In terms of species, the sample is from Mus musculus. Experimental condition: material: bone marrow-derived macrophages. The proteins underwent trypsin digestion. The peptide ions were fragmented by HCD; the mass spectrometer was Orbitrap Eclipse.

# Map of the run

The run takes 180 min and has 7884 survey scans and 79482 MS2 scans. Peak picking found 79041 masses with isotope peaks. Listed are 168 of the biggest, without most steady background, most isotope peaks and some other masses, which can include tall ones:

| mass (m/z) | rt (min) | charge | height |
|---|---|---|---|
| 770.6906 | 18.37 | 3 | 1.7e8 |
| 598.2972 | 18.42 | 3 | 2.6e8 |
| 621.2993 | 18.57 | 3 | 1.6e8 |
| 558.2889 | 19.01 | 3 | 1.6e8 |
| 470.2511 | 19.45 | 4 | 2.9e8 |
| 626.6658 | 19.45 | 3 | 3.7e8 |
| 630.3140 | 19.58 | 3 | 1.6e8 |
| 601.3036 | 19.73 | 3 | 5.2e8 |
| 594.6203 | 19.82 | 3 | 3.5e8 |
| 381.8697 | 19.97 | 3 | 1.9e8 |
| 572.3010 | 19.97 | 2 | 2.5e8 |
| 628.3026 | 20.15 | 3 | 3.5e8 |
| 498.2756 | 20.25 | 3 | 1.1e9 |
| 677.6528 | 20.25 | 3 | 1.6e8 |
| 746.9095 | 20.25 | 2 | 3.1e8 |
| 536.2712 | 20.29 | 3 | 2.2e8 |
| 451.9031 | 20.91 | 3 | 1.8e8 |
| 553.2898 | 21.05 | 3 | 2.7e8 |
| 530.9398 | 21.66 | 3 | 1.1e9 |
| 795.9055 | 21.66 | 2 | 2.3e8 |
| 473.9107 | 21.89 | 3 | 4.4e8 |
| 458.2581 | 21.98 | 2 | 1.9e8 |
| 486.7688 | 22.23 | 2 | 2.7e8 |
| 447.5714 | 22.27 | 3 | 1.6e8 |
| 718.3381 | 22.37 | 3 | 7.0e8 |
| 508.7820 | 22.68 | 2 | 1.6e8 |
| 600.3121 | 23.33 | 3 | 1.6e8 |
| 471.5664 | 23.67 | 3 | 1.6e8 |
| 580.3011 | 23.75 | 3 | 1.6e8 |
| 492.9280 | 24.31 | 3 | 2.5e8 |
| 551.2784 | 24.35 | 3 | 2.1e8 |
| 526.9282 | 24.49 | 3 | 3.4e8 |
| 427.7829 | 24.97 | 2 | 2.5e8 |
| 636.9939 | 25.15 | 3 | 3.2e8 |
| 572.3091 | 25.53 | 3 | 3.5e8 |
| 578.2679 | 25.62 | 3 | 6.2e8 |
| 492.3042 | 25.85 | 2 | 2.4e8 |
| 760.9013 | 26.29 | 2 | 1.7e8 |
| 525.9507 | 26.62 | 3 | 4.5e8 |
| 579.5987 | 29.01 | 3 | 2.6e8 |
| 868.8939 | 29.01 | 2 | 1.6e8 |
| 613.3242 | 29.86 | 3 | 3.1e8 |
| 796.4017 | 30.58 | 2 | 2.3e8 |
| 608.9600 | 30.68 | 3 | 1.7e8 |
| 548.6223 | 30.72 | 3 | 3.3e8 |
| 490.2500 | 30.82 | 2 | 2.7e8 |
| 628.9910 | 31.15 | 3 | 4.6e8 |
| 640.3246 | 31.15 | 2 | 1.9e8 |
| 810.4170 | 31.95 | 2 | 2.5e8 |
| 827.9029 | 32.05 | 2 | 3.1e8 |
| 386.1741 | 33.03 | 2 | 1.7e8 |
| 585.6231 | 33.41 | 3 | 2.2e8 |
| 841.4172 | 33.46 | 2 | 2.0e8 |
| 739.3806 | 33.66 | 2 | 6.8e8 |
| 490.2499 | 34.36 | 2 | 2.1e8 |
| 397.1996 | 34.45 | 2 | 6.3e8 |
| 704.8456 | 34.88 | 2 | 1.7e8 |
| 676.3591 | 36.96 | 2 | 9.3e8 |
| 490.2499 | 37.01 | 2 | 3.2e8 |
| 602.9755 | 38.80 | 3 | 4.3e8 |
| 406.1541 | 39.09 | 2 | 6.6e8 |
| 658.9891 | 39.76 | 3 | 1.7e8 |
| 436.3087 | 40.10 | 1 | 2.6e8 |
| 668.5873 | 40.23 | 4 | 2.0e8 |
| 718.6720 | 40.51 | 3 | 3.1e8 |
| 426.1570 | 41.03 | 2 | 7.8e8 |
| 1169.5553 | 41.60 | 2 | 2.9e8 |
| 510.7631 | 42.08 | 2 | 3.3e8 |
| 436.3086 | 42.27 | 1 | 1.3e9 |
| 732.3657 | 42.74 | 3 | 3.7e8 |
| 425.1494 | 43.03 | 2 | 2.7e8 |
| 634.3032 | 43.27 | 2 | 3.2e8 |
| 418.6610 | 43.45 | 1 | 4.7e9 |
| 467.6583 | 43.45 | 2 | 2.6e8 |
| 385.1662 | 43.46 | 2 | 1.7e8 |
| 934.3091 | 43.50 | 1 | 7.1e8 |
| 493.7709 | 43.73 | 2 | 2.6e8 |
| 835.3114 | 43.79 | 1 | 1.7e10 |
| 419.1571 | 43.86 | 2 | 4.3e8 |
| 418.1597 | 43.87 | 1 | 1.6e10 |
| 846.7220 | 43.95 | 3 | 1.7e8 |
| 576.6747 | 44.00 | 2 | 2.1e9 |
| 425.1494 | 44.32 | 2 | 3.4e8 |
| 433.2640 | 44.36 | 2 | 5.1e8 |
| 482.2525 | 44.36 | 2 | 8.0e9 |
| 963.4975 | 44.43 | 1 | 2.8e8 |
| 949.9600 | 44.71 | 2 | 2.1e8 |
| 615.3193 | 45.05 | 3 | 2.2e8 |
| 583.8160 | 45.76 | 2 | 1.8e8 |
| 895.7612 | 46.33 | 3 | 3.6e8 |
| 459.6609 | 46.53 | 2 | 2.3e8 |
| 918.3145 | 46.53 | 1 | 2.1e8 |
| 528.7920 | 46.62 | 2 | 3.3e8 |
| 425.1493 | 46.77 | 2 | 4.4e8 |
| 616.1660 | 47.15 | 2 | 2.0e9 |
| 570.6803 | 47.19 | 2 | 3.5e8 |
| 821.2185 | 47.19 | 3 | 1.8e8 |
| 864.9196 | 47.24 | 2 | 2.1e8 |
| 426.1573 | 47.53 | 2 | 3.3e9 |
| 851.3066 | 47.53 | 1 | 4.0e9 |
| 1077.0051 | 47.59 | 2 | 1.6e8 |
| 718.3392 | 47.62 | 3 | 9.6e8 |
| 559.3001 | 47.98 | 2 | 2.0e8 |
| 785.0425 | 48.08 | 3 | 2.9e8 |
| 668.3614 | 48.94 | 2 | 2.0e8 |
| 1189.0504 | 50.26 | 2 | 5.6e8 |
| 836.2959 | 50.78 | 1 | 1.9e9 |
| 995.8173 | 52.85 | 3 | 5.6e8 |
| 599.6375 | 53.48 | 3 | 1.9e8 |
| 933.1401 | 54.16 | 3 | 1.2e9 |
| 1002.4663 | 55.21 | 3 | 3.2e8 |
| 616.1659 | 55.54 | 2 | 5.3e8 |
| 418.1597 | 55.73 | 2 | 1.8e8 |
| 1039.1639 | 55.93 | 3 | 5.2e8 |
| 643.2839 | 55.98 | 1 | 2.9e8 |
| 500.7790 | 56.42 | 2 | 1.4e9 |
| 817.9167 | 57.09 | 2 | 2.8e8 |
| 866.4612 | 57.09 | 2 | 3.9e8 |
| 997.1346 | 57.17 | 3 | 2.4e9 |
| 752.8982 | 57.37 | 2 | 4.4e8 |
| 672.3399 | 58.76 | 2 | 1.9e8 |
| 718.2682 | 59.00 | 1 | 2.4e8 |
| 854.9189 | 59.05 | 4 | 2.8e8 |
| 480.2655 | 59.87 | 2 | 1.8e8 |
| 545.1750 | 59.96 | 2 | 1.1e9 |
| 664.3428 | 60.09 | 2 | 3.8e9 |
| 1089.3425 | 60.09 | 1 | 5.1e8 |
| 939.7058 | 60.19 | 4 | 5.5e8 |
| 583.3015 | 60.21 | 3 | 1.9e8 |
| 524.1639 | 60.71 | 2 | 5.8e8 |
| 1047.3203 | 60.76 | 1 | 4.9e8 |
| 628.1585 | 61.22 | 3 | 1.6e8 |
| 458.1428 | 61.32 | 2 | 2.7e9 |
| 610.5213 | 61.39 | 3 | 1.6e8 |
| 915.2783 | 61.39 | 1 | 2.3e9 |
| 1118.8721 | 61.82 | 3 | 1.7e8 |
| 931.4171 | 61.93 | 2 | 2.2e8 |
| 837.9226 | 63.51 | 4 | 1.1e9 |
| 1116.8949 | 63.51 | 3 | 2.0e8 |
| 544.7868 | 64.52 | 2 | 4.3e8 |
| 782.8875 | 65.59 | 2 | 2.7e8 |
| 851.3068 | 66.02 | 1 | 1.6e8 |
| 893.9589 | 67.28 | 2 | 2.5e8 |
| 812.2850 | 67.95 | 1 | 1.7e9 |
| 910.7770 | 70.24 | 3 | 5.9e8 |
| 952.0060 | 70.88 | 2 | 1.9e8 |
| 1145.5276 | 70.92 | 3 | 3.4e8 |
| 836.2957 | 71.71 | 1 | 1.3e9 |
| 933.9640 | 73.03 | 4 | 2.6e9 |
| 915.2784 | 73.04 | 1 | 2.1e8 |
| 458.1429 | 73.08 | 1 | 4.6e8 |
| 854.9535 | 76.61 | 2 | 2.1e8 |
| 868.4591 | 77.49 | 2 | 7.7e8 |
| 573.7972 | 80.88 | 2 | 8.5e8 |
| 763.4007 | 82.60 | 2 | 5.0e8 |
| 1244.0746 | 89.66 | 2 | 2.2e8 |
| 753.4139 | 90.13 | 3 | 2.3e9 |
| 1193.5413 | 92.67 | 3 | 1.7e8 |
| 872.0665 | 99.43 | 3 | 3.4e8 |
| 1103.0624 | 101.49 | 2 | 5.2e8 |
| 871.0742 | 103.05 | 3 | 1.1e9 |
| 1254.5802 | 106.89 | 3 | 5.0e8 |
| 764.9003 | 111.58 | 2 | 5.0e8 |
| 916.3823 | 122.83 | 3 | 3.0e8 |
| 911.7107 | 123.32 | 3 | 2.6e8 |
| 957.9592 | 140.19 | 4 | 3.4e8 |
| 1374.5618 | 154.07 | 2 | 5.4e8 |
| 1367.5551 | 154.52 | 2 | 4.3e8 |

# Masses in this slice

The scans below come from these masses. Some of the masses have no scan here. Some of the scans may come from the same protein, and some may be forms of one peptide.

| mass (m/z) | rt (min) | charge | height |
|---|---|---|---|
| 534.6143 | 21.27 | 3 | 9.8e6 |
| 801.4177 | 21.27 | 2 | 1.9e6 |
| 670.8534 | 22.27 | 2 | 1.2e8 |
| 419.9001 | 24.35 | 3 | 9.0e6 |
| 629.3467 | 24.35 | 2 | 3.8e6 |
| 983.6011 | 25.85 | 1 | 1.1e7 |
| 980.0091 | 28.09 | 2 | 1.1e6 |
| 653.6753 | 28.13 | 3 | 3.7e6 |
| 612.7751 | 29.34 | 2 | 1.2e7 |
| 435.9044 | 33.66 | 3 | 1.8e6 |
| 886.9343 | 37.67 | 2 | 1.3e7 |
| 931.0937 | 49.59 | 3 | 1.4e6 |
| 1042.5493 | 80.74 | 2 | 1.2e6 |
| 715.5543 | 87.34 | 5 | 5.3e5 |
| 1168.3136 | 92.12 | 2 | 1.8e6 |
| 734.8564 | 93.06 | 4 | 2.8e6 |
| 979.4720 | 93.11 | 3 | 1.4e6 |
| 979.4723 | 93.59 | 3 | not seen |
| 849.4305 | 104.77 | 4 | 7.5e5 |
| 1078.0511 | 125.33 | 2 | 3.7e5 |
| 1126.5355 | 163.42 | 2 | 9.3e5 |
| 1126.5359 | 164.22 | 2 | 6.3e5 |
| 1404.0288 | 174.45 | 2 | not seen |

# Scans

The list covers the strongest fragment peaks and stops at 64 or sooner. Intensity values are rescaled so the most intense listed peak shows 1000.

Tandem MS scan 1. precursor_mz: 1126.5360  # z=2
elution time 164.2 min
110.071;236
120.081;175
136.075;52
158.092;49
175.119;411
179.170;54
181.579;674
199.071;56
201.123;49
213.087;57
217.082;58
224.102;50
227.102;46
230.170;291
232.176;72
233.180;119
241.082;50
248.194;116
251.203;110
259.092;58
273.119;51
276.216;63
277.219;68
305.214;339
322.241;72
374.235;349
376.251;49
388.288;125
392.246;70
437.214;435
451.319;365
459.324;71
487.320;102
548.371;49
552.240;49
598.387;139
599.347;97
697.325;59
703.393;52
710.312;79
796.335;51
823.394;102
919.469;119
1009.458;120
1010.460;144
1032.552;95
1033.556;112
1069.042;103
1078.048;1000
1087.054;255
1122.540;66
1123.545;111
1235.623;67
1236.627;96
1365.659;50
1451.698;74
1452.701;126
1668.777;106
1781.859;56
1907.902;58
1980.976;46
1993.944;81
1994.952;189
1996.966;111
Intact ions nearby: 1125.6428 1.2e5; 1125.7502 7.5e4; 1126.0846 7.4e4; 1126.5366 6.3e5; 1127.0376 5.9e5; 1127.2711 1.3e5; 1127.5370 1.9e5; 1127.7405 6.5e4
Explained peaks: 175.119 y1+ +R | 437.214 y3+ +FD | 552.240 y4+ +D | 710.312 y6+ +SA | 823.394 y7+ +L | 1009.458 y9+ +GE | 1122.540 y10+ +I | 1235.623 y11+ +L | 1451.698 y13+ +SE | 392.246 b1+ +(tmtpro)-S | 158.092 y1-NH3+ | 273.119 y2-NH3+ | 487.320 b2-H2O+ | 703.393 b4-H3PO4+ | 919.469 b6-H3PO4+ | 1032.552 b7-H3PO4+ | 120.081 Imm-F | 305.214 cleaved tag | 1010.460 y9+ 13C | 1033.556 b7-H3PO4+ 13C | 1236.627 y11+ 13C | 1452.701 y13+ 13C
Proposed sequence: (tmtpro)-SLS(ph)ESELIGELSADFDR [0.50]; alternatively (tmtpro)-S(ph)LSESELIGELSADFDR [0.45]
Same sequence; the site is what is uncertain.

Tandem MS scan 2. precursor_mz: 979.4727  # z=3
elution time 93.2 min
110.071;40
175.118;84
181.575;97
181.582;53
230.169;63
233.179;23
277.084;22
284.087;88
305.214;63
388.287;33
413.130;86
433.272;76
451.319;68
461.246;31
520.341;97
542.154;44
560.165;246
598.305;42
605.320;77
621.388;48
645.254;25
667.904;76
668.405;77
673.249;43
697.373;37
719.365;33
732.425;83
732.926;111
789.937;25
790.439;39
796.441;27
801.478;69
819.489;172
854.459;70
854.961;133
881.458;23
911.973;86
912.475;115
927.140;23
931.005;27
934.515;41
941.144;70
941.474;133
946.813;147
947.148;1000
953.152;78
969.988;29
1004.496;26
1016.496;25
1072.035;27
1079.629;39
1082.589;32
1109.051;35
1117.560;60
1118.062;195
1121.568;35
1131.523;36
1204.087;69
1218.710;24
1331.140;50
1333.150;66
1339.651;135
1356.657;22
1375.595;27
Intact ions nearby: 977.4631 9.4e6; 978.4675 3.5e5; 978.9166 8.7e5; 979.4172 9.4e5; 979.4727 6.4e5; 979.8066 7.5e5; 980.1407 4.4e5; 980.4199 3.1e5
Explained peaks: 175.118 y1+ +R | 461.246 y5+ | 598.305 y6+ +H | 697.373 y7+ +V | 796.441 y8+ +V | 1079.629 y11+ +VAL | 667.904 y13++ +VR | 732.425 y14++ +E | 789.937 y15++ +D | 854.459 y16++ +E | 911.973 y17++ +D | 433.272 b1+ +(tmtpro)-Q | 605.320 b3+ +GD | 719.365 b4+ +N | 1218.710 y12-NH3+ | 1117.560 y21-H3PO4++ | 1016.496 b7-H3PO4+ | 1131.523 b8-H3PO4+ | 1375.595 b10-H3PO4+ | 946.813 prec-H3PO4+++ | 110.071 Imm-H | 305.214 cleaved tag | 668.405 y13++ 13C | 732.926 y14++ 13C | 790.439 y15++ 13C | 854.961 y16++ 13C | 912.475 y17++ 13C
Proposed sequence: (tmtpro)-QGDNIS(ph)DDEDEVRVALVVHSGAAR [0.99]

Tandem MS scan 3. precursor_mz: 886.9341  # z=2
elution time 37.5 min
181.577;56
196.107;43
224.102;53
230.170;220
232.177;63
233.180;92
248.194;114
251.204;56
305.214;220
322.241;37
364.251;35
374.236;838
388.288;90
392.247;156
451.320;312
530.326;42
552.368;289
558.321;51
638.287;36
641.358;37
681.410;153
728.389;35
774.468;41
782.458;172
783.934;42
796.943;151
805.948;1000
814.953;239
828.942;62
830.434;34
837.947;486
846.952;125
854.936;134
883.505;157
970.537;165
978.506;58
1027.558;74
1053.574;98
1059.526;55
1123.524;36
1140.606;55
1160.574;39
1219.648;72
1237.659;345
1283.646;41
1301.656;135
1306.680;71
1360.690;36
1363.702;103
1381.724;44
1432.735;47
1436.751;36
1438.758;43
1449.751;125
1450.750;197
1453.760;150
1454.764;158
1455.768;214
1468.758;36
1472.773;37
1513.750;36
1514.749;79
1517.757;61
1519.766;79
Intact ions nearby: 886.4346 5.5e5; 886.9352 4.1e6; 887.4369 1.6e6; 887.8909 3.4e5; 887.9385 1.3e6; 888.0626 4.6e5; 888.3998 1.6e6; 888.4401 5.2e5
Explained peaks: 451.320 y1+ +K(tmtpro) | 552.368 y2+ +T | 681.410 y3+ +E | 782.458 y4+ +T | 883.505 y5+ +T | 970.537 y6+ +S | 1301.656 y9+ +PSM(ox) | 1053.574 y7-CH4SO+ | 1140.606 y8-CH4SO+ | 1237.659 y9-CH4SO+ | 1283.646 y9-H2O+ | 558.321 b3-H3PO4+ | 638.287 b3-H2O+ | 1123.524 b8-H3PO4+ | 837.947 prec-H3PO4++ | 854.936 prec-CH4SO++ | 305.214 cleaved tag
Proposed sequence: (tmtpro)-S(ph)PSM(ox)STTETK(tmtpro) [0.95]

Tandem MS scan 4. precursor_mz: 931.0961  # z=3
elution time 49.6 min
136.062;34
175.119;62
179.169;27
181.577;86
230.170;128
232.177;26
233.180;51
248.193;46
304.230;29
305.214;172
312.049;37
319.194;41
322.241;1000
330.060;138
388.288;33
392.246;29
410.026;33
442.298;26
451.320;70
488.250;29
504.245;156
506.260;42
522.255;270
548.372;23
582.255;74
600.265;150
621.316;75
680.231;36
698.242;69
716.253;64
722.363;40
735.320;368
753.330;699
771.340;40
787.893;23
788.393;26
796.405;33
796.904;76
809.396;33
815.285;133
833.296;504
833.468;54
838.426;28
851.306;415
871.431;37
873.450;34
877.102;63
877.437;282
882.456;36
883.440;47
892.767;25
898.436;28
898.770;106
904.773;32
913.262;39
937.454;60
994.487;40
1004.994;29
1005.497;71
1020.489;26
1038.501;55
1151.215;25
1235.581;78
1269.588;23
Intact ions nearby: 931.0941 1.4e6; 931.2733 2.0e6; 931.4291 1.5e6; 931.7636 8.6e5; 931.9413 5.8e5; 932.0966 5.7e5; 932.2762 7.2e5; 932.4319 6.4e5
Explained peaks: 175.119 y1+ +R | 392.246 b1+ +(tmtpro)-S | 621.316 b3+ +ND | 722.363 b4+ +T | 809.396 b5+ +S | 937.454 b6+ +Q | 1038.501 b7+ +T | 771.340 y13-H2O++ | 1020.489 b7-H2O+ | 898.436 prec-H3PO4+++ | 305.214 cleaved tag
Proposed sequence: (tmtpro)-SNDTSQTPPGETVPRASM(ox)C(cam)S(ph)IR [0.40]; alternatively (tmtpro)-SNDTSQTPPGETVPRAS(ph)M(ox)C(cam)SIR [0.35]; alternatively (tmtpro)-SNDTSQTPPGET(ph)VPRASM(ox)C(cam)SIR [0.10]; alternatively other [0.15]
Same sequence; the site is what is uncertain.

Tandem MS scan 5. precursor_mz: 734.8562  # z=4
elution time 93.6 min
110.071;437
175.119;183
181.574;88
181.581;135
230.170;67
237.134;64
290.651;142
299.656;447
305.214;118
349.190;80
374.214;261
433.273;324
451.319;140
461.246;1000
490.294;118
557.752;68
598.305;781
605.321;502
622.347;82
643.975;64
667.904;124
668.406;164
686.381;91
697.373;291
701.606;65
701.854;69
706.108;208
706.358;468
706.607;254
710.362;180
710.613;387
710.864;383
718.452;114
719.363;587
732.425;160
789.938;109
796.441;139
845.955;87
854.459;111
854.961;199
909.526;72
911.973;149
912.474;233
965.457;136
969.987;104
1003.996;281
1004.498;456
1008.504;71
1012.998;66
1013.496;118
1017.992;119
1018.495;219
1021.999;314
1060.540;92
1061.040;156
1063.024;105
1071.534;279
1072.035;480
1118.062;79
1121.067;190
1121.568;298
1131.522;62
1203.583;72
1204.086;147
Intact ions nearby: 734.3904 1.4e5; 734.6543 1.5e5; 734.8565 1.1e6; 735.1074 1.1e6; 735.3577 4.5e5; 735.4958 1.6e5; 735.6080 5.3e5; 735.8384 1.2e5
Same neutral mass as scan 2, at another charge and at about the same time. Recurring here: scan 2's y6+, y7+, y8+, y13++, y14++, y15++, y16++ and y17++.
Explained peaks: 175.119 y1+ +R | 374.214 y4+ +GAA | 461.246 y5+ +S | 598.305 y6+ +H | 299.656 y6++ | 697.373 y7+ +V | 349.190 y7++ | 796.441 y8+ +V | 909.526 y9+ +L | 667.904 y13++ | 732.425 y14++ +E | 789.938 y15++ +D | 854.459 y16++ +E | 911.973 y17++ +D | 433.273 b1+ +(tmtpro)-Q | 490.294 b2+ +G | 605.321 b3+ +D | 719.363 b4+ +N | 290.651 y6-H2O++ | 1003.996 y19-H3PO4++ | 1060.540 y20-H3PO4++ | 1203.583 y23-H3PO4++ | 1131.522 b8-H3PO4+ | 965.457 b15-H3PO4++ | 1021.999 b16-H3PO4++ | 1071.534 b17-H3PO4++ | 1121.067 b18-H3PO4++ | 710.362 prec-H3PO4++++ | 237.134 internal VH | 110.071 Imm-H | 305.214 cleaved tag | 668.406 y13++ 13C | 710.613 prec-H3PO4++++ 13C | 710.864 prec-H3PO4++++ 13C2 | 854.961 y16++ 13C | 912.474 y17++ 13C | 1004.498 y19-H3PO4++ 13C | 1061.040 y20-H3PO4++ 13C | 1072.035 b17-H3PO4++ 13C | 1121.568 b18-H3PO4++ 13C | 1204.086 y23-H3PO4++ 13C
Proposed sequence: (tmtpro)-QGDNIS(ph)DDEDEVRVALVVHSGAAR [0.99]

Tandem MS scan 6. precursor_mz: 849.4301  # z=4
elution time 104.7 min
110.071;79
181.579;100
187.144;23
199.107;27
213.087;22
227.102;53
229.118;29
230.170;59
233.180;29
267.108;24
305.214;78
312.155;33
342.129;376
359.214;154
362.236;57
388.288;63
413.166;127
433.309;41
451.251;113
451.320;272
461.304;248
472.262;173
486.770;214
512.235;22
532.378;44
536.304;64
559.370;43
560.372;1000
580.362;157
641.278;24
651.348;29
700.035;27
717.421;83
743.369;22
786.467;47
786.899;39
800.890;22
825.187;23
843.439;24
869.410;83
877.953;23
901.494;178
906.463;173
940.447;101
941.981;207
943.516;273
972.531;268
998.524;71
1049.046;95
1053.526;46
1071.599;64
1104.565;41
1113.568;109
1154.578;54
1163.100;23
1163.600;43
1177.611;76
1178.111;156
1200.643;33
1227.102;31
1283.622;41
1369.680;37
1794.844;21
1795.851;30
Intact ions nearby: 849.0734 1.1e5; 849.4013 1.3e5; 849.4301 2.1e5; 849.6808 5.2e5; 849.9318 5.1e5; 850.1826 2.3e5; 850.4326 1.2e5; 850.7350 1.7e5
Explained peaks: 451.320 y1+ +K(tmtpro) | 580.362 y2+ +E | 717.421 y3+ +H | 359.214 y3++ | 943.516 y5+ +PE | 472.262 y5++ | 786.899 y11++ | 843.439 y12++ +L | 362.236 b1+ +(tmtpro)-G | 461.304 b2+ +V | 560.372 b3+ +V | 786.467 b5+ +PE | 901.494 b6+ +D | 972.531 b7+ +A | 1071.599 b8+ +V | 1200.643 b9+ +E | 877.953 y13-H3PO4++ | 906.463 y14-H3PO4++ | 941.981 y15-H3PO4++ | 998.524 y16-H3PO4++ | 1049.046 y17-H3PO4++ | 1113.568 y18-H3PO4++ | 1163.100 y19-H3PO4++ | 1177.611 b21-H3PO4++ | 433.309 a2+ | 532.378 a3+ | 199.107 internal PE-CO | 213.087 internal DP | 227.102 internal PE | 229.118 internal VE | 267.108 internal EH | 342.129 internal PED | 413.166 internal PEDA | 512.235 internal PEDAV | 641.278 internal PEDAVE | 110.071 Imm-H | 305.214 cleaved tag | 1163.600 y19-H3PO4++ 13C | 1178.111 b21-H3PO4++ 13C
Proposed sequence: (tmtpro)-GVVPEDAVETLAGS(ph)LGTREADPEHEK(tmtpro) [0.98]

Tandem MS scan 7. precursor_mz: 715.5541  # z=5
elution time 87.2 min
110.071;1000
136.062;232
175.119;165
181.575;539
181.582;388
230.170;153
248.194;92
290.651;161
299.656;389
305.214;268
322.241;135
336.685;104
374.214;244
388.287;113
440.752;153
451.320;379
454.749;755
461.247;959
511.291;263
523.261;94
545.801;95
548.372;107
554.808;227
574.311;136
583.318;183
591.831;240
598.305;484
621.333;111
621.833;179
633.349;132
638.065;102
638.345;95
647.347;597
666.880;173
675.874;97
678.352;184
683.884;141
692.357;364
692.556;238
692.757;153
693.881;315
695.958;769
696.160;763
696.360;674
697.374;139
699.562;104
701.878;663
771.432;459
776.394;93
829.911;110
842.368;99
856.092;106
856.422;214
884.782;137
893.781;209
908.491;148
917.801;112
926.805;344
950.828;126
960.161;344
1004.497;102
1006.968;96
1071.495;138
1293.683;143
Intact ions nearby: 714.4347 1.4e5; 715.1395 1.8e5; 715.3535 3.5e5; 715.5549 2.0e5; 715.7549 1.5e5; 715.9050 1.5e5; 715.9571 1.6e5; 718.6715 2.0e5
Explained peaks: 175.119 y1+ +R | 374.214 y4+ +GAA | 461.247 y5+ +S | 598.305 y6+ +H | 299.656 y6++ | 697.374 y7+ +V | 336.685 b3++ +(tmtpro)-THE | 621.333 b8++ | 678.352 b9++ +N | 290.651 y6-H2O++ | 554.808 b7-H2O++ | 110.071 Imm-H | 305.214 cleaved tag | 621.833 b8++ 13C
Proposed sequence: (tmtpro)-THELRQGDNIS(ph)DDEDEVRVALVVHSGAAR with an M+1 precursor [0.60]; alternatively (tmtpro)-T(ph)HELRQGDNISDDEDEVRVALVVHSGAAR with an M+1 precursor [0.30]
Same sequence; the site is what is uncertain.

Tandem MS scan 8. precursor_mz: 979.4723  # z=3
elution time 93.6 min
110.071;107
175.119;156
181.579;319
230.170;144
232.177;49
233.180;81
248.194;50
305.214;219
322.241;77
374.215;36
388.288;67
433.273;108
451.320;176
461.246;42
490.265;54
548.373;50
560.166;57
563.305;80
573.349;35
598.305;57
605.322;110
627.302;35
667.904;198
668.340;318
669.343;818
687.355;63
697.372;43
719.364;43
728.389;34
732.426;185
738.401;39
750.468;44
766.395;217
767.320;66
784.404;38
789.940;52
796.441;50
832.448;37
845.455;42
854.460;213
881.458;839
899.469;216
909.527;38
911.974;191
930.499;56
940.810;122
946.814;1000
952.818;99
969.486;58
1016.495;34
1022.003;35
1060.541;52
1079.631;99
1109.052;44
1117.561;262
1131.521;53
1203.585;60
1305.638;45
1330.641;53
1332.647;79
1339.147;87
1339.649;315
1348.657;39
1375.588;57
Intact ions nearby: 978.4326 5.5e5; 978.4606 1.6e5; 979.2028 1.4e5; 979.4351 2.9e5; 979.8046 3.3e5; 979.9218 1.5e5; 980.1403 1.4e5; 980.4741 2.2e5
Same neutral mass as scan 5, at another charge and at about the same time. The peaks in common include that scan's y7+, y8+, y9+, y13++, y14++, y15++, y16++ and y17++.
Explained peaks: 175.119 y1+ +R | 374.215 y4+ +GAA | 461.246 y5+ +S | 598.305 y6+ +H | 697.372 y7+ +V | 796.441 y8+ +V | 909.527 y9+ +L | 1079.631 y11+ +VA | 667.904 y13++ +VR | 732.426 y14++ +E | 789.940 y15++ +D | 854.460 y16++ +E | 911.974 y17++ +D | 969.486 y18++ +D | 433.273 b1+ +(tmtpro)-Q | 605.322 b3+ +GD | 719.364 b4+ +N | 832.448 b5+ +I | 845.455 y16-H2O++ | 1060.541 y20-H3PO4++ | 1117.561 y21-H3PO4++ | 1203.585 y23-H3PO4++ | 1016.495 b7-H3PO4+ | 1131.521 b8-H3PO4+ | 1375.588 b10-H3PO4+ | 1022.003 b16-H3PO4++ | 946.814 prec-H3PO4+++ | 110.071 Imm-H | 305.214 cleaved tag
Proposed sequence: (tmtpro)-QGDNIS(ph)DDEDEVRVALVVHSGAAR [0.99]

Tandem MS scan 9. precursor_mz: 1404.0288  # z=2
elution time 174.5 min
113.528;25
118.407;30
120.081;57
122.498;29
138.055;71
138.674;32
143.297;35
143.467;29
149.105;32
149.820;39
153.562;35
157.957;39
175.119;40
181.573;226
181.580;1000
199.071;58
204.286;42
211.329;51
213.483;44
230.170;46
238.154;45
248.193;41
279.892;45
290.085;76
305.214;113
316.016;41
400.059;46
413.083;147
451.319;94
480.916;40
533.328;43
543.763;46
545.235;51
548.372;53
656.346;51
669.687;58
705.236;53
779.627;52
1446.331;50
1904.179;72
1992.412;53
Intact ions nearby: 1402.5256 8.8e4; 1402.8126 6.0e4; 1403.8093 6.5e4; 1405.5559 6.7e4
Explained peaks: no assignments
Proposed sequence: no reliable match

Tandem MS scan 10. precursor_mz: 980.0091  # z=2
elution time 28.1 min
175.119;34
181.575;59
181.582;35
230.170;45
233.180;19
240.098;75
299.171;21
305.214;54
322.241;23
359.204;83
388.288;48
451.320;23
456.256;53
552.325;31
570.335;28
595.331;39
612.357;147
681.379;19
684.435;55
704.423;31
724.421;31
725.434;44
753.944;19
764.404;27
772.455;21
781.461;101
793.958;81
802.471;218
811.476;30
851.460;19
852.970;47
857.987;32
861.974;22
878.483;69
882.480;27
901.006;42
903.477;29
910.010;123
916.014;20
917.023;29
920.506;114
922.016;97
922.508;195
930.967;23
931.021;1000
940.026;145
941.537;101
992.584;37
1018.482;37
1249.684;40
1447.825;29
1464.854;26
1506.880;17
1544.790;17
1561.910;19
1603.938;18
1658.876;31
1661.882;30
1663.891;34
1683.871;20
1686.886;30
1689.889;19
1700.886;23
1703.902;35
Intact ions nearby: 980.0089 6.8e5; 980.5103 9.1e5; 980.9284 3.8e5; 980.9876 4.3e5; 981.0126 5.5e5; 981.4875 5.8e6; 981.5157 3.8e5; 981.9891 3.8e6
Explained peaks: 175.119 y1+ +R | 359.204 y3+ +PS | 612.357 y5+ +PR | 1018.482 y9+ | 851.460 y13++ | 941.537 b6+ | 595.331 y5-NH3+ | 681.379 y6-H3PO4+ | 920.506 y9-H3PO4+ | 725.434 y11-H3PO4++ | 1506.880 y12-H3PO4+ | 753.944 y12-H3PO4++ | 1603.938 y13-H3PO4+ | 802.471 y13-H3PO4++ | 240.098 b2-H2O+ | 1249.684 b10-H3PO4+ | 931.021 prec-H3PO4++ | 684.435 internal PGPK(tmtpro) | 305.214 cleaved tag
Proposed sequence: (ac)-SQPGPK(tmtpro)PAAS(ph)PRPSR [0.99]

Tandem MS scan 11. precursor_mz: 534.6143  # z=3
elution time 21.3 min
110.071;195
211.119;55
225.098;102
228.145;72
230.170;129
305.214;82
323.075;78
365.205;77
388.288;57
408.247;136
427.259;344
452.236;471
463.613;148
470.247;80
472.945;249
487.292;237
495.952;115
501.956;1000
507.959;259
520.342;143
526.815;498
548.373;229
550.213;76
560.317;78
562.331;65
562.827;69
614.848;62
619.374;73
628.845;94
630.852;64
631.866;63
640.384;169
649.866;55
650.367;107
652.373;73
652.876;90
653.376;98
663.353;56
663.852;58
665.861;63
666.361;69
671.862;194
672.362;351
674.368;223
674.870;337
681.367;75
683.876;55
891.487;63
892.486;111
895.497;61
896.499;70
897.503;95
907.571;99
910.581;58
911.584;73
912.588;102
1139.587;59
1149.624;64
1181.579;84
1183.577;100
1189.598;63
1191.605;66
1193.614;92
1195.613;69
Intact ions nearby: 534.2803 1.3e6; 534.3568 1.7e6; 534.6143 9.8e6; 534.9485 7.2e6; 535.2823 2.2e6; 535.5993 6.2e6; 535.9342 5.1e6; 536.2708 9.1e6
Explained peaks: 323.075 y2+ +HS(ph) | 550.213 y4+ +AR | 526.815 b4++ | 562.331 b5++ +A | 640.384 b6++ +R | 225.098 y2-H3PO4+ | 452.236 y4-H3PO4+ | 631.866 b6-NH3++ | 501.956 prec-H3PO4+++ | 365.205 internal ARH | 110.071 Imm-H | 305.214 cleaved tag | 562.827 b5++ 13C
Proposed sequence: (tmtpro)-AK(tmtpro)EDARHS(ph) [0.90]

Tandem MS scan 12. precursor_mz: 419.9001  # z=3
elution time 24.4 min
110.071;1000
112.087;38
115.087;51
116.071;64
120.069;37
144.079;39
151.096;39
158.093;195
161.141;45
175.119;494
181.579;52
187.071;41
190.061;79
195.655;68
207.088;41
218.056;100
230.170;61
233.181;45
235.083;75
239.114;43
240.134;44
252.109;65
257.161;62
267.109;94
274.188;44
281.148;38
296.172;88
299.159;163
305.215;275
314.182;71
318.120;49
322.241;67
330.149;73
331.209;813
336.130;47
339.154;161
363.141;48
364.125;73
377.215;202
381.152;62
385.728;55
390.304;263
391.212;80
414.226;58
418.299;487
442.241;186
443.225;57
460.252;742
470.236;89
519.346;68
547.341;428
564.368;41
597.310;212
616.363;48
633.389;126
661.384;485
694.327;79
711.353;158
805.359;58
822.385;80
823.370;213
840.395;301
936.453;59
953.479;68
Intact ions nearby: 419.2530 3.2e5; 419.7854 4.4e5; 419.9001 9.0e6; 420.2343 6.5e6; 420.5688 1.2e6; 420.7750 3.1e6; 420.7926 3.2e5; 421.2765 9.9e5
Explained peaks: 175.119 y1+ +R | 274.188 y2+ +V | 331.209 y3+ +G | 460.252 y4+ +E | 597.310 y5+ +H | 299.159 y5++ | 711.353 y6+ +N | 840.395 y7+ +E | 418.299 b1+ +(tmtpro)-I | 547.341 b2+ +E | 661.384 b3+ +N | 158.093 y1-NH3+ | 257.161 y2-NH3+ | 314.182 y3-NH3+ | 442.241 y4-H2O+ | 443.225 y4-NH3+ | 694.327 y6-NH3+ | 822.385 y7-H2O+ | 823.370 y7-NH3+ | 391.212 b4-NH3++ | 390.304 a1+ | 519.346 a2+ | 633.389 a3+ | 414.226 prec-NH3+++ | 187.071 internal EG | 239.114 internal HE-CO | 252.109 internal NH | 267.109 internal HE | 363.141 internal ENH-H2O | 381.152 internal ENH | 110.071 Imm-H | 112.087 Imm-R-NH3 | 305.215 cleaved tag
Proposed sequence: (tmtpro)-IENHEGVR [0.99]

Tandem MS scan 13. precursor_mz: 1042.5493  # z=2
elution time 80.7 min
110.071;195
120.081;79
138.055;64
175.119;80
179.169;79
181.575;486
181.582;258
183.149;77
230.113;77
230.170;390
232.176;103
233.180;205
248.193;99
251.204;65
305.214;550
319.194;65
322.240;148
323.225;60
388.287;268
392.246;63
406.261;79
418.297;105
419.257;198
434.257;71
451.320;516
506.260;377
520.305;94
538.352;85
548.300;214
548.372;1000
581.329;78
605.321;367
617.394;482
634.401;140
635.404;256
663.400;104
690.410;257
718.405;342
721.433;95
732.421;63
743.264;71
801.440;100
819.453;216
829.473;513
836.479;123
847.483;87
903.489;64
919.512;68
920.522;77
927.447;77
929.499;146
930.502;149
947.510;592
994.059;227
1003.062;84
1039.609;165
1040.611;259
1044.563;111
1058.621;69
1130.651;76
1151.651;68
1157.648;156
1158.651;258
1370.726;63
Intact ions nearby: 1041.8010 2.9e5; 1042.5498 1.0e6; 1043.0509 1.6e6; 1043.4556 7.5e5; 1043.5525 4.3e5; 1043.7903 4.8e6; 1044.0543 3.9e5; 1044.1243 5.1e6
Explained peaks: 451.320 y1+ +K(tmtpro) | 548.372 y2+ +P | 927.447 y5+ +PDS(ph) | 419.257 b1+ +(tmtpro)-N | 548.300 b2+ +E | 605.321 b3+ +G | 718.405 b4+ +I | 819.453 b5+ +T | 947.510 b6+ +Q | 1044.563 b7+ +P | 1157.648 b8+ +L | 617.394 y3-H3PO4+ | 732.421 y4-H3PO4+ | 829.473 y5-H3PO4+ | 1039.609 y7-H3PO4+ | 801.440 b5-H2O+ | 929.499 b6-H2O+ | 520.305 a2+ | 690.410 a4+ | 919.512 a6+ | 230.113 internal TQ | 305.214 cleaved tag | 920.522 a6+ 13C | 930.502 b6-H2O+ 13C
Proposed sequence: (tmtpro)-NEGITQPLPDS(ph)PK(tmtpro) [0.99]

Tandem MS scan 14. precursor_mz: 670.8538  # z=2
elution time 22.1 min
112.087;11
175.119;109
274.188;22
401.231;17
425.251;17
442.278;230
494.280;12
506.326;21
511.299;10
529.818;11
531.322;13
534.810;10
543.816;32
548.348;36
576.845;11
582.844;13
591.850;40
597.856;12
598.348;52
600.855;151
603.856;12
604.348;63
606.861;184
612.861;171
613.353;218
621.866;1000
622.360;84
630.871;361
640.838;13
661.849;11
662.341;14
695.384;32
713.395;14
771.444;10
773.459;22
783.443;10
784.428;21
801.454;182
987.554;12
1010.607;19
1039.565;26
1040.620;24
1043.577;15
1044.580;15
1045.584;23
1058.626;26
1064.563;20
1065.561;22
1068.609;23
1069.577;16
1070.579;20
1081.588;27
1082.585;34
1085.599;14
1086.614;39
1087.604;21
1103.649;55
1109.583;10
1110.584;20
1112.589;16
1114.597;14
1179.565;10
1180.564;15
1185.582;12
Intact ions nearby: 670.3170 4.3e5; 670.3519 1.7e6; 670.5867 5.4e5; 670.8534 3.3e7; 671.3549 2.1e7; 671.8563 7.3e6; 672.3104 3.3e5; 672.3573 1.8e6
Explained peaks: 175.119 y1+ +R | 274.188 y2+ +V | 442.278 y4+ +PA | 548.348 b2+ +(tmtpro)-SR | 425.251 y4-NH3+ | 511.299 y5-H3PO4+ | 695.384 y7-H3PO4+ | 531.322 b2-NH3+ | 801.454 b5-H3PO4+ | 401.231 b5-H3PO4++ | 1068.609 b8-H3PO4+ | 534.810 b8-H3PO4++ | 621.866 prec-H3PO4++ | 661.849 prec-H2O++ | 662.341 prec-NH3++ | 112.087 Imm-R-NH3
Proposed sequence: (tmtpro)-SRPSS(ph)PAVR [0.95]

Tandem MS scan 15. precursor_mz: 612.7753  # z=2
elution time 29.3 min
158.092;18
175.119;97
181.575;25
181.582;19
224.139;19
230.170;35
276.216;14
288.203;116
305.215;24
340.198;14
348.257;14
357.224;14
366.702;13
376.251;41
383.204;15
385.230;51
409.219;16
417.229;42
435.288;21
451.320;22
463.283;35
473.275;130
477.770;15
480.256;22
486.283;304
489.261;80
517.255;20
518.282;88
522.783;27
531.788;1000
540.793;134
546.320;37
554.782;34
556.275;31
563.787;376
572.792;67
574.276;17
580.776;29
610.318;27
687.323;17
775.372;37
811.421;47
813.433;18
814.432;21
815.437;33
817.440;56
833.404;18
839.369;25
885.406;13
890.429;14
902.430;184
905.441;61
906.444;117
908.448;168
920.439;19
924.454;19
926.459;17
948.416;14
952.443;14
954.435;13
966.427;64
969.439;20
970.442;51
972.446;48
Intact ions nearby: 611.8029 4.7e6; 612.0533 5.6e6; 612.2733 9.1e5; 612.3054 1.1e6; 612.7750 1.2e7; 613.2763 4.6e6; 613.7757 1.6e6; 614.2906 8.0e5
Explained peaks: 175.119 y1+ +R | 288.203 y2+ +I | 376.251 b1+ +(tmtpro)-A | 463.283 b2+ +S | 610.318 b3+ +M(ox) | 158.092 y1-NH3+ | 357.224 y3-H3PO4+ | 517.255 y4-H3PO4+ | 546.320 b3-CH4SO+ | 839.369 b5-H3PO4+ | 348.257 a1+ | 435.288 a2+ | 563.787 prec-H3PO4++ | 580.776 prec-CH4SO++ | 305.215 cleaved tag
Proposed sequence: (tmtpro)-ASM(ox)C(cam)S(ph)IR [0.99]

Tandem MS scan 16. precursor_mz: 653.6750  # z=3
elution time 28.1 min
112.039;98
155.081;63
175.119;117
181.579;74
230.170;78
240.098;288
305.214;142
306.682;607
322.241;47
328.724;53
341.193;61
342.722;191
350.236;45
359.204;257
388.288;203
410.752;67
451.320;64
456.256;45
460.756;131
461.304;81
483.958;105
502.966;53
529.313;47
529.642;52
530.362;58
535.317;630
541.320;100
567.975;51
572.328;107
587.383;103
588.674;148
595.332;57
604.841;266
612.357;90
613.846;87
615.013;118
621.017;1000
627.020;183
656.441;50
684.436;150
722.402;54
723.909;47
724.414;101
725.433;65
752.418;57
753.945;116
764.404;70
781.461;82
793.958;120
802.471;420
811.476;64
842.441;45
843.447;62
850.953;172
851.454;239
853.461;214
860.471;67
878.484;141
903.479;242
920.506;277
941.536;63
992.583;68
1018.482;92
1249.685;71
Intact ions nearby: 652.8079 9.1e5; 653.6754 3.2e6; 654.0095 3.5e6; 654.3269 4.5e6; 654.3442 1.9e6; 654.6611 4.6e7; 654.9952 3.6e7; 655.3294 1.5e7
Same neutral mass as scan 10, at another charge and at about the same time. Shared peaks include scan 10's b6+, y1+, y3+, y5+, y9+ and y13++.
Explained peaks: 175.119 y1+ +R | 359.204 y3+ +PS | 612.357 y5+ +PR | 306.682 y5++ | 1018.482 y9+ | 851.454 y13++ | 567.975 y13+++ | 941.536 b6+ | 341.193 y3-H2O+ | 595.332 y5-NH3+ | 752.418 y7-H3PO4+ | 920.506 y9-H3PO4+ | 460.756 y9-H3PO4++ | 725.433 y11-H3PO4++ | 753.945 y12-H3PO4++ | 802.471 y13-H3PO4++ | 240.098 b2-H2O+ | 1249.685 b10-H3PO4+ | 621.017 prec-H3PO4+++ | 155.081 internal PG | 530.362 internal PK(tmtpro) | 587.383 internal GPK(tmtpro) | 684.436 internal PGPK(tmtpro) | 305.214 cleaved tag
Proposed sequence: (ac)-SQPGPK(tmtpro)PAAS(ph)PRPSR [0.99]

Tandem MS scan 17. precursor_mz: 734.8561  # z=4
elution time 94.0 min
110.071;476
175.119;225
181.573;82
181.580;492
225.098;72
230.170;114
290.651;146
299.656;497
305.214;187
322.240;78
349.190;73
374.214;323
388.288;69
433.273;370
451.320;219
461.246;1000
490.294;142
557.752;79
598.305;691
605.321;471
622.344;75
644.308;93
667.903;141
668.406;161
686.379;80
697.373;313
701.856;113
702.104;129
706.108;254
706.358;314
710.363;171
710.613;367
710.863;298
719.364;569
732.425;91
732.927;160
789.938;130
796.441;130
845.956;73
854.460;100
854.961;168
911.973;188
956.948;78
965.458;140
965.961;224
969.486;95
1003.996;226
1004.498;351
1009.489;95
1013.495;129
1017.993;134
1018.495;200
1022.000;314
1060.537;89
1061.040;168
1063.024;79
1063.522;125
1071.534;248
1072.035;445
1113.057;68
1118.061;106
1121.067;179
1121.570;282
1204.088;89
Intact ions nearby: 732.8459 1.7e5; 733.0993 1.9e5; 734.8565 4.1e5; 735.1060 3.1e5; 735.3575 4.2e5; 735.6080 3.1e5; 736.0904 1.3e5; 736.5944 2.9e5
Same neutral mass as scan 8, at another charge and at about the same time. Recurring here: scan 8's y7+, y8+, y13++, y14++, y15++, y16++, y17++ and y18++.
Explained peaks: 175.119 y1+ +R | 374.214 y4+ +GAA | 461.246 y5+ +S | 598.305 y6+ +H | 299.656 y6++ | 697.373 y7+ +V | 349.190 y7++ | 796.441 y8+ +V | 667.903 y13++ | 732.425 y14++ +E | 789.938 y15++ +D | 854.460 y16++ +E | 911.973 y17++ +D | 969.486 y18++ +D | 433.273 b1+ +(tmtpro)-Q | 490.294 b2+ +G | 605.321 b3+ +D | 719.364 b4+ +N | 290.651 y6-H2O++ | 1003.996 y19-H3PO4++ | 1060.537 y20-H3PO4++ | 965.458 b15-H3PO4++ | 1022.000 b16-H3PO4++ | 1071.534 b17-H3PO4++ | 1121.067 b18-H3PO4++ | 710.363 prec-H3PO4++++ | 225.098 internal HS | 110.071 Imm-H | 305.214 cleaved tag | 668.406 y13++ 13C | 710.613 prec-H3PO4++++ 13C | 710.863 prec-H3PO4++++ 13C2 | 732.927 y14++ 13C | 854.961 y16++ 13C | 965.961 b15-H3PO4++ 13C | 1004.498 y19-H3PO4++ 13C | 1061.040 y20-H3PO4++ 13C | 1072.035 b17-H3PO4++ 13C | 1121.570 b18-H3PO4++ 13C
Proposed sequence: (tmtpro)-QGDNIS(ph)DDEDEVRVALVVHSGAAR [0.99]

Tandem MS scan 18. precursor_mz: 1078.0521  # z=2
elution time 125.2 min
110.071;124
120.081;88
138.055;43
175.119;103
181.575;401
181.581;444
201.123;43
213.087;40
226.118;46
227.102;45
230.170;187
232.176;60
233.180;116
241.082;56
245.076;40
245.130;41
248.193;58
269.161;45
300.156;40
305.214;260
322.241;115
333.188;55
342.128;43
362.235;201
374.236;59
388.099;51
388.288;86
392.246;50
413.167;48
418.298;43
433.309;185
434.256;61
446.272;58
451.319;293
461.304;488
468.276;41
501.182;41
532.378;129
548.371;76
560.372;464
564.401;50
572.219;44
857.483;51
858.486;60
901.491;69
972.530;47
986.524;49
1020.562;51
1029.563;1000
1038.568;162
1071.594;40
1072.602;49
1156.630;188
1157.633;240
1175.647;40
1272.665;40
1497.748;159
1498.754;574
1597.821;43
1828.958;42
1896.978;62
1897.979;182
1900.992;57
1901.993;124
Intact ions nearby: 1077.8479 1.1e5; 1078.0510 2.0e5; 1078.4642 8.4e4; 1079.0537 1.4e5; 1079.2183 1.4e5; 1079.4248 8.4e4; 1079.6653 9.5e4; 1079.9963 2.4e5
Compared with scan 6, this peptide measures about 1239.60 Da lighter. The peaks in common include that scan's b1+, b2+, b3+, b6+, b7+ and b8+.
Explained peaks: 175.119 y1+ +R | 333.188 y3+ +GT | 446.272 y4+ +L | 362.235 b1+ +(tmtpro)-G | 461.304 b2+ +V | 560.372 b3+ +V | 901.491 b6+ +PED | 972.530 b7+ +A | 1071.594 b8+ +V | 857.483 y9-H3PO4+ | 986.524 y10-H3PO4+ | 1156.630 y12-H3PO4+ | 1497.748 y15-H3PO4+ | 433.309 a2+ | 532.378 a3+ | 300.156 internal AVE | 342.128 internal PED | 413.167 internal PEDA | 305.214 cleaved tag | 1072.602 b8+ 13C | 1157.633 y12-H3PO4+ 13C
Proposed sequence: (tmtpro)-GVVPEDAVETLAGS(ph)LGTR [0.50]; alternatively (tmtpro)-GVVPEDAVET(ph)LAGSLGTR [0.45]
Same sequence; the site is what is uncertain.

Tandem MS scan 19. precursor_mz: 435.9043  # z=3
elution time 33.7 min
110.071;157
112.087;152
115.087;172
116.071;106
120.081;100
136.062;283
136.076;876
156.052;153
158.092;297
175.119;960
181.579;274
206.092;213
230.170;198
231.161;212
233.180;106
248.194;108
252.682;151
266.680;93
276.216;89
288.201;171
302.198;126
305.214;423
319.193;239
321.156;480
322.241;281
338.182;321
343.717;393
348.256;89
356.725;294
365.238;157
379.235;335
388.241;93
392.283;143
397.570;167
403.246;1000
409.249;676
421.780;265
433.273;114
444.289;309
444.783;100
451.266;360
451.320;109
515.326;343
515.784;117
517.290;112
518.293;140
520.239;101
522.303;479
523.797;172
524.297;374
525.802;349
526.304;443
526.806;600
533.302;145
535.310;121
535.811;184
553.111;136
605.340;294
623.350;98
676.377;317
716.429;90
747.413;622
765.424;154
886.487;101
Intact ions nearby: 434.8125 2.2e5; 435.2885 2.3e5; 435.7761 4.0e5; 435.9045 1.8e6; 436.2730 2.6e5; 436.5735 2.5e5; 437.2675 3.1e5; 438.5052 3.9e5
Explained peaks: 175.119 y1+ +R | 338.182 y2+ +Y | 451.266 y3+ +I | 522.303 y4+ +A | 231.161 b1++ +(tmtpro)-R | 266.680 b2++ +A | 302.198 b3++ +A | 158.092 y1-NH3+ | 321.156 y2-NH3+ | 605.340 y5-H3PO4+ | 676.377 y6-H3PO4+ | 747.413 y7-H3PO4+ | 515.326 b2-NH3+ | 343.717 b4-H3PO4++ | 379.235 b5-H3PO4++ | 403.246 prec-H3PO4+++ | 112.087 Imm-R-NH3 | 136.076 Imm-Y | 305.214 cleaved tag
Proposed sequence: (tmtpro)-RAAT(ph)AIYR [0.99]

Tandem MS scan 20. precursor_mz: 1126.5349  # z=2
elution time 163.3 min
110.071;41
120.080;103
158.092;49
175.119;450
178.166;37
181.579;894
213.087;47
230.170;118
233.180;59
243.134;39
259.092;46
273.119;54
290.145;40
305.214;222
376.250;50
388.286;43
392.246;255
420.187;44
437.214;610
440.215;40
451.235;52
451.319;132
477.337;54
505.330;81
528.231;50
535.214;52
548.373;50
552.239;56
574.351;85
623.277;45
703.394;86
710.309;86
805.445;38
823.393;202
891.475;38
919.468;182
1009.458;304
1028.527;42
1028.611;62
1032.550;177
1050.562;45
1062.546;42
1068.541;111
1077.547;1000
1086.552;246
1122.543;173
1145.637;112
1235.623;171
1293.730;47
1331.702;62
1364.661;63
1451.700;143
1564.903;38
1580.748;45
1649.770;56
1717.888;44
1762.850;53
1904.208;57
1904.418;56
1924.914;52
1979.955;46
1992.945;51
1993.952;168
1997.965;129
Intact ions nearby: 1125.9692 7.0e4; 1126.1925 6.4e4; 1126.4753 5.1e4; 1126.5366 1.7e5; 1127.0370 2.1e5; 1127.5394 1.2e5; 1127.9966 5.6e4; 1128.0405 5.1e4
Explained peaks: 175.119 y1+ +R | 290.145 y2+ +D | 437.214 y3+ +F | 552.239 y4+ +D | 623.277 y5+ +A | 710.309 y6+ +S | 823.393 y7+ +L | 1009.458 y9+ +GE | 1122.543 y10+ +I | 1235.623 y11+ +L | 1364.661 y12+ +E | 1451.700 y13+ +S | 1580.748 y14+ +E | 392.246 b1+ +(tmtpro)-S | 505.330 b2+ +L | 158.092 y1-NH3+ | 273.119 y2-NH3+ | 420.187 y3-NH3+ | 535.214 y4-NH3+ | 1649.770 y15-H3PO4+ | 1762.850 y16-H3PO4+ | 574.351 b3-H3PO4+ | 703.394 b4-H3PO4+ | 919.468 b6-H3PO4+ | 1032.550 b7-H3PO4+ | 1145.637 b8-H3PO4+ | 1331.702 b10-H3PO4+ | 1717.888 b14-H3PO4+ | 477.337 a2+ | 1077.547 prec-H3PO4++ | 243.134 internal EL | 120.080 Imm-F | 305.214 cleaved tag
Proposed sequence: (tmtpro)-SLS(ph)ESELIGELSADFDR [0.99]

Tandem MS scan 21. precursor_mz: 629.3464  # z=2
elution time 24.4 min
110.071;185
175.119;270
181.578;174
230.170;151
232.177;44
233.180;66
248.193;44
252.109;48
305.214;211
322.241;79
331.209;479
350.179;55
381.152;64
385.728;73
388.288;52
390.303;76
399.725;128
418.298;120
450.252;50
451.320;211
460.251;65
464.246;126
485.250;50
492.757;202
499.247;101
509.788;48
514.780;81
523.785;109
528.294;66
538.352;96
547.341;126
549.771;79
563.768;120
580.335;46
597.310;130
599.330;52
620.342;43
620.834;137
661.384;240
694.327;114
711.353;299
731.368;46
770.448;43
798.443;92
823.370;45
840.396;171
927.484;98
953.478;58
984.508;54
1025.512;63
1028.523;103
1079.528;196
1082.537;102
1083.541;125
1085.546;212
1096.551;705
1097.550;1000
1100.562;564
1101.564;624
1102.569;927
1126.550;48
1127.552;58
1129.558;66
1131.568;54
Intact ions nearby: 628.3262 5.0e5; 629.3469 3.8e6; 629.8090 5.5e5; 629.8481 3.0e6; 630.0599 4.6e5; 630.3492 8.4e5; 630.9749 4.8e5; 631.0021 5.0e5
Same neutral mass as scan 12, in a different charge state and at about the same time. Shared peaks include scan 12's b2+, b3+, y1+, y3+, y4+, y5+, y6+ and y7+.
Explained peaks: 175.119 y1+ +R | 331.209 y3+ +GV | 460.251 y4+ +E | 597.310 y5+ +H | 711.353 y6+ +N | 840.396 y7+ +E | 418.298 b1+ +(tmtpro)-I | 547.341 b2+ +E | 661.384 b3+ +N | 798.443 b4+ +H | 399.725 b4++ | 927.484 b5+ +E | 464.246 b5++ | 984.508 b6+ +G | 492.757 b6++ | 694.327 y6-NH3+ | 823.370 y7-NH3+ | 390.303 a1+ | 770.448 a4+ | 620.342 prec-H2O++ | 620.834 prec-NH3++ | 381.152 internal ENH | 110.071 Imm-H | 305.214 cleaved tag
Proposed sequence: (tmtpro)-IENHEGVR [0.99]

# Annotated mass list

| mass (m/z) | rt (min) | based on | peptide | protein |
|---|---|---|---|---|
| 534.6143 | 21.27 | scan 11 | (tmtpro)-AK(tmtpro)EDARHS(ph) | Cast |
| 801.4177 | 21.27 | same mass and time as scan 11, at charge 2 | (tmtpro)-AK(tmtpro)EDARHS(ph) | Cast |
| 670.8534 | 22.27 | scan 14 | (tmtpro)-SRPSS(ph)PAVR | Zranb2 |
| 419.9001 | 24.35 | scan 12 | (tmtpro)-IENHEGVR | Pkm |
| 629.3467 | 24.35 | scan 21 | (tmtpro)-IENHEGVR | Pkm |
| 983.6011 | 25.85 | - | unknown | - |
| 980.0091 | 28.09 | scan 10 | (ac)-SQPGPK(tmtpro)PAAS(ph)PRPSR | Cast |
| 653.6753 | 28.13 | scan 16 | (ac)-SQPGPK(tmtpro)PAAS(ph)PRPSR | Cast |
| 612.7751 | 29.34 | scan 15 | (tmtpro)-ASM(ox)C(cam)S(ph)IR | Cast |
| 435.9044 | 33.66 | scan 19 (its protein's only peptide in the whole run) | (tmtpro)-RAAT(ph)AIYR | Raly (or a close relative) (rests on one peptide) |
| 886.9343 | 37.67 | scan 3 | (tmtpro)-S(ph)PSM(ox)STTETK(tmtpro) | Cast |
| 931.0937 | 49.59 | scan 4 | (tmtpro)-SNDTSQTPPGETVPRASM(ox)C(cam)S(ph)IR (site uncertain) | Cast |
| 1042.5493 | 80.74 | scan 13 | (tmtpro)-NEGITQPLPDS(ph)PK(tmtpro) | Cast |
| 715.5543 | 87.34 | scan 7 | (tmtpro)-THELRQGDNIS(ph)DDEDEVRVALVVHSGAAR with an M+1 precursor (site uncertain) | Stx4 |
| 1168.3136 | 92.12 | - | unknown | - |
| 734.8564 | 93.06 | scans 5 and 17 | (tmtpro)-QGDNIS(ph)DDEDEVRVALVVHSGAAR | Stx4 |
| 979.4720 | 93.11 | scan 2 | (tmtpro)-QGDNIS(ph)DDEDEVRVALVVHSGAAR | Stx4 |
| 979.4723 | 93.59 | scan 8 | (tmtpro)-QGDNIS(ph)DDEDEVRVALVVHSGAAR | Stx4 |
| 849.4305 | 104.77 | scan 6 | (tmtpro)-GVVPEDAVETLAGS(ph)LGTREADPEHEK(tmtpro) | Cast |
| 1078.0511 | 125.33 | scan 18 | (tmtpro)-GVVPEDAVETLAGS(ph)LGTR (site uncertain) | Cast |
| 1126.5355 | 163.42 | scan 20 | (tmtpro)-SLS(ph)ESELIGELSADFDR | Cast |
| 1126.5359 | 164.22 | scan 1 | (tmtpro)-SLS(ph)ESELIGELSADFDR (site uncertain) | Cast |
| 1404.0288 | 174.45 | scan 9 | unknown | - |

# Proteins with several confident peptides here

- Scans 1, 3, 4, 6, 10, 11, 13, 15, 16, 18 and 20: 9 peptides of Calpastatin (Cast, P51125). These scans cover residues 2-16, 81-90, 293-305, 442-458, 473-494, 505-530 and 781-788 of its 788 residues.
- Scans 2, 5, 7, 8 and 17: 2 peptides of Syntaxin-4 (Stx4, P70452). These scans cover residues 5-33 of its 298 residues.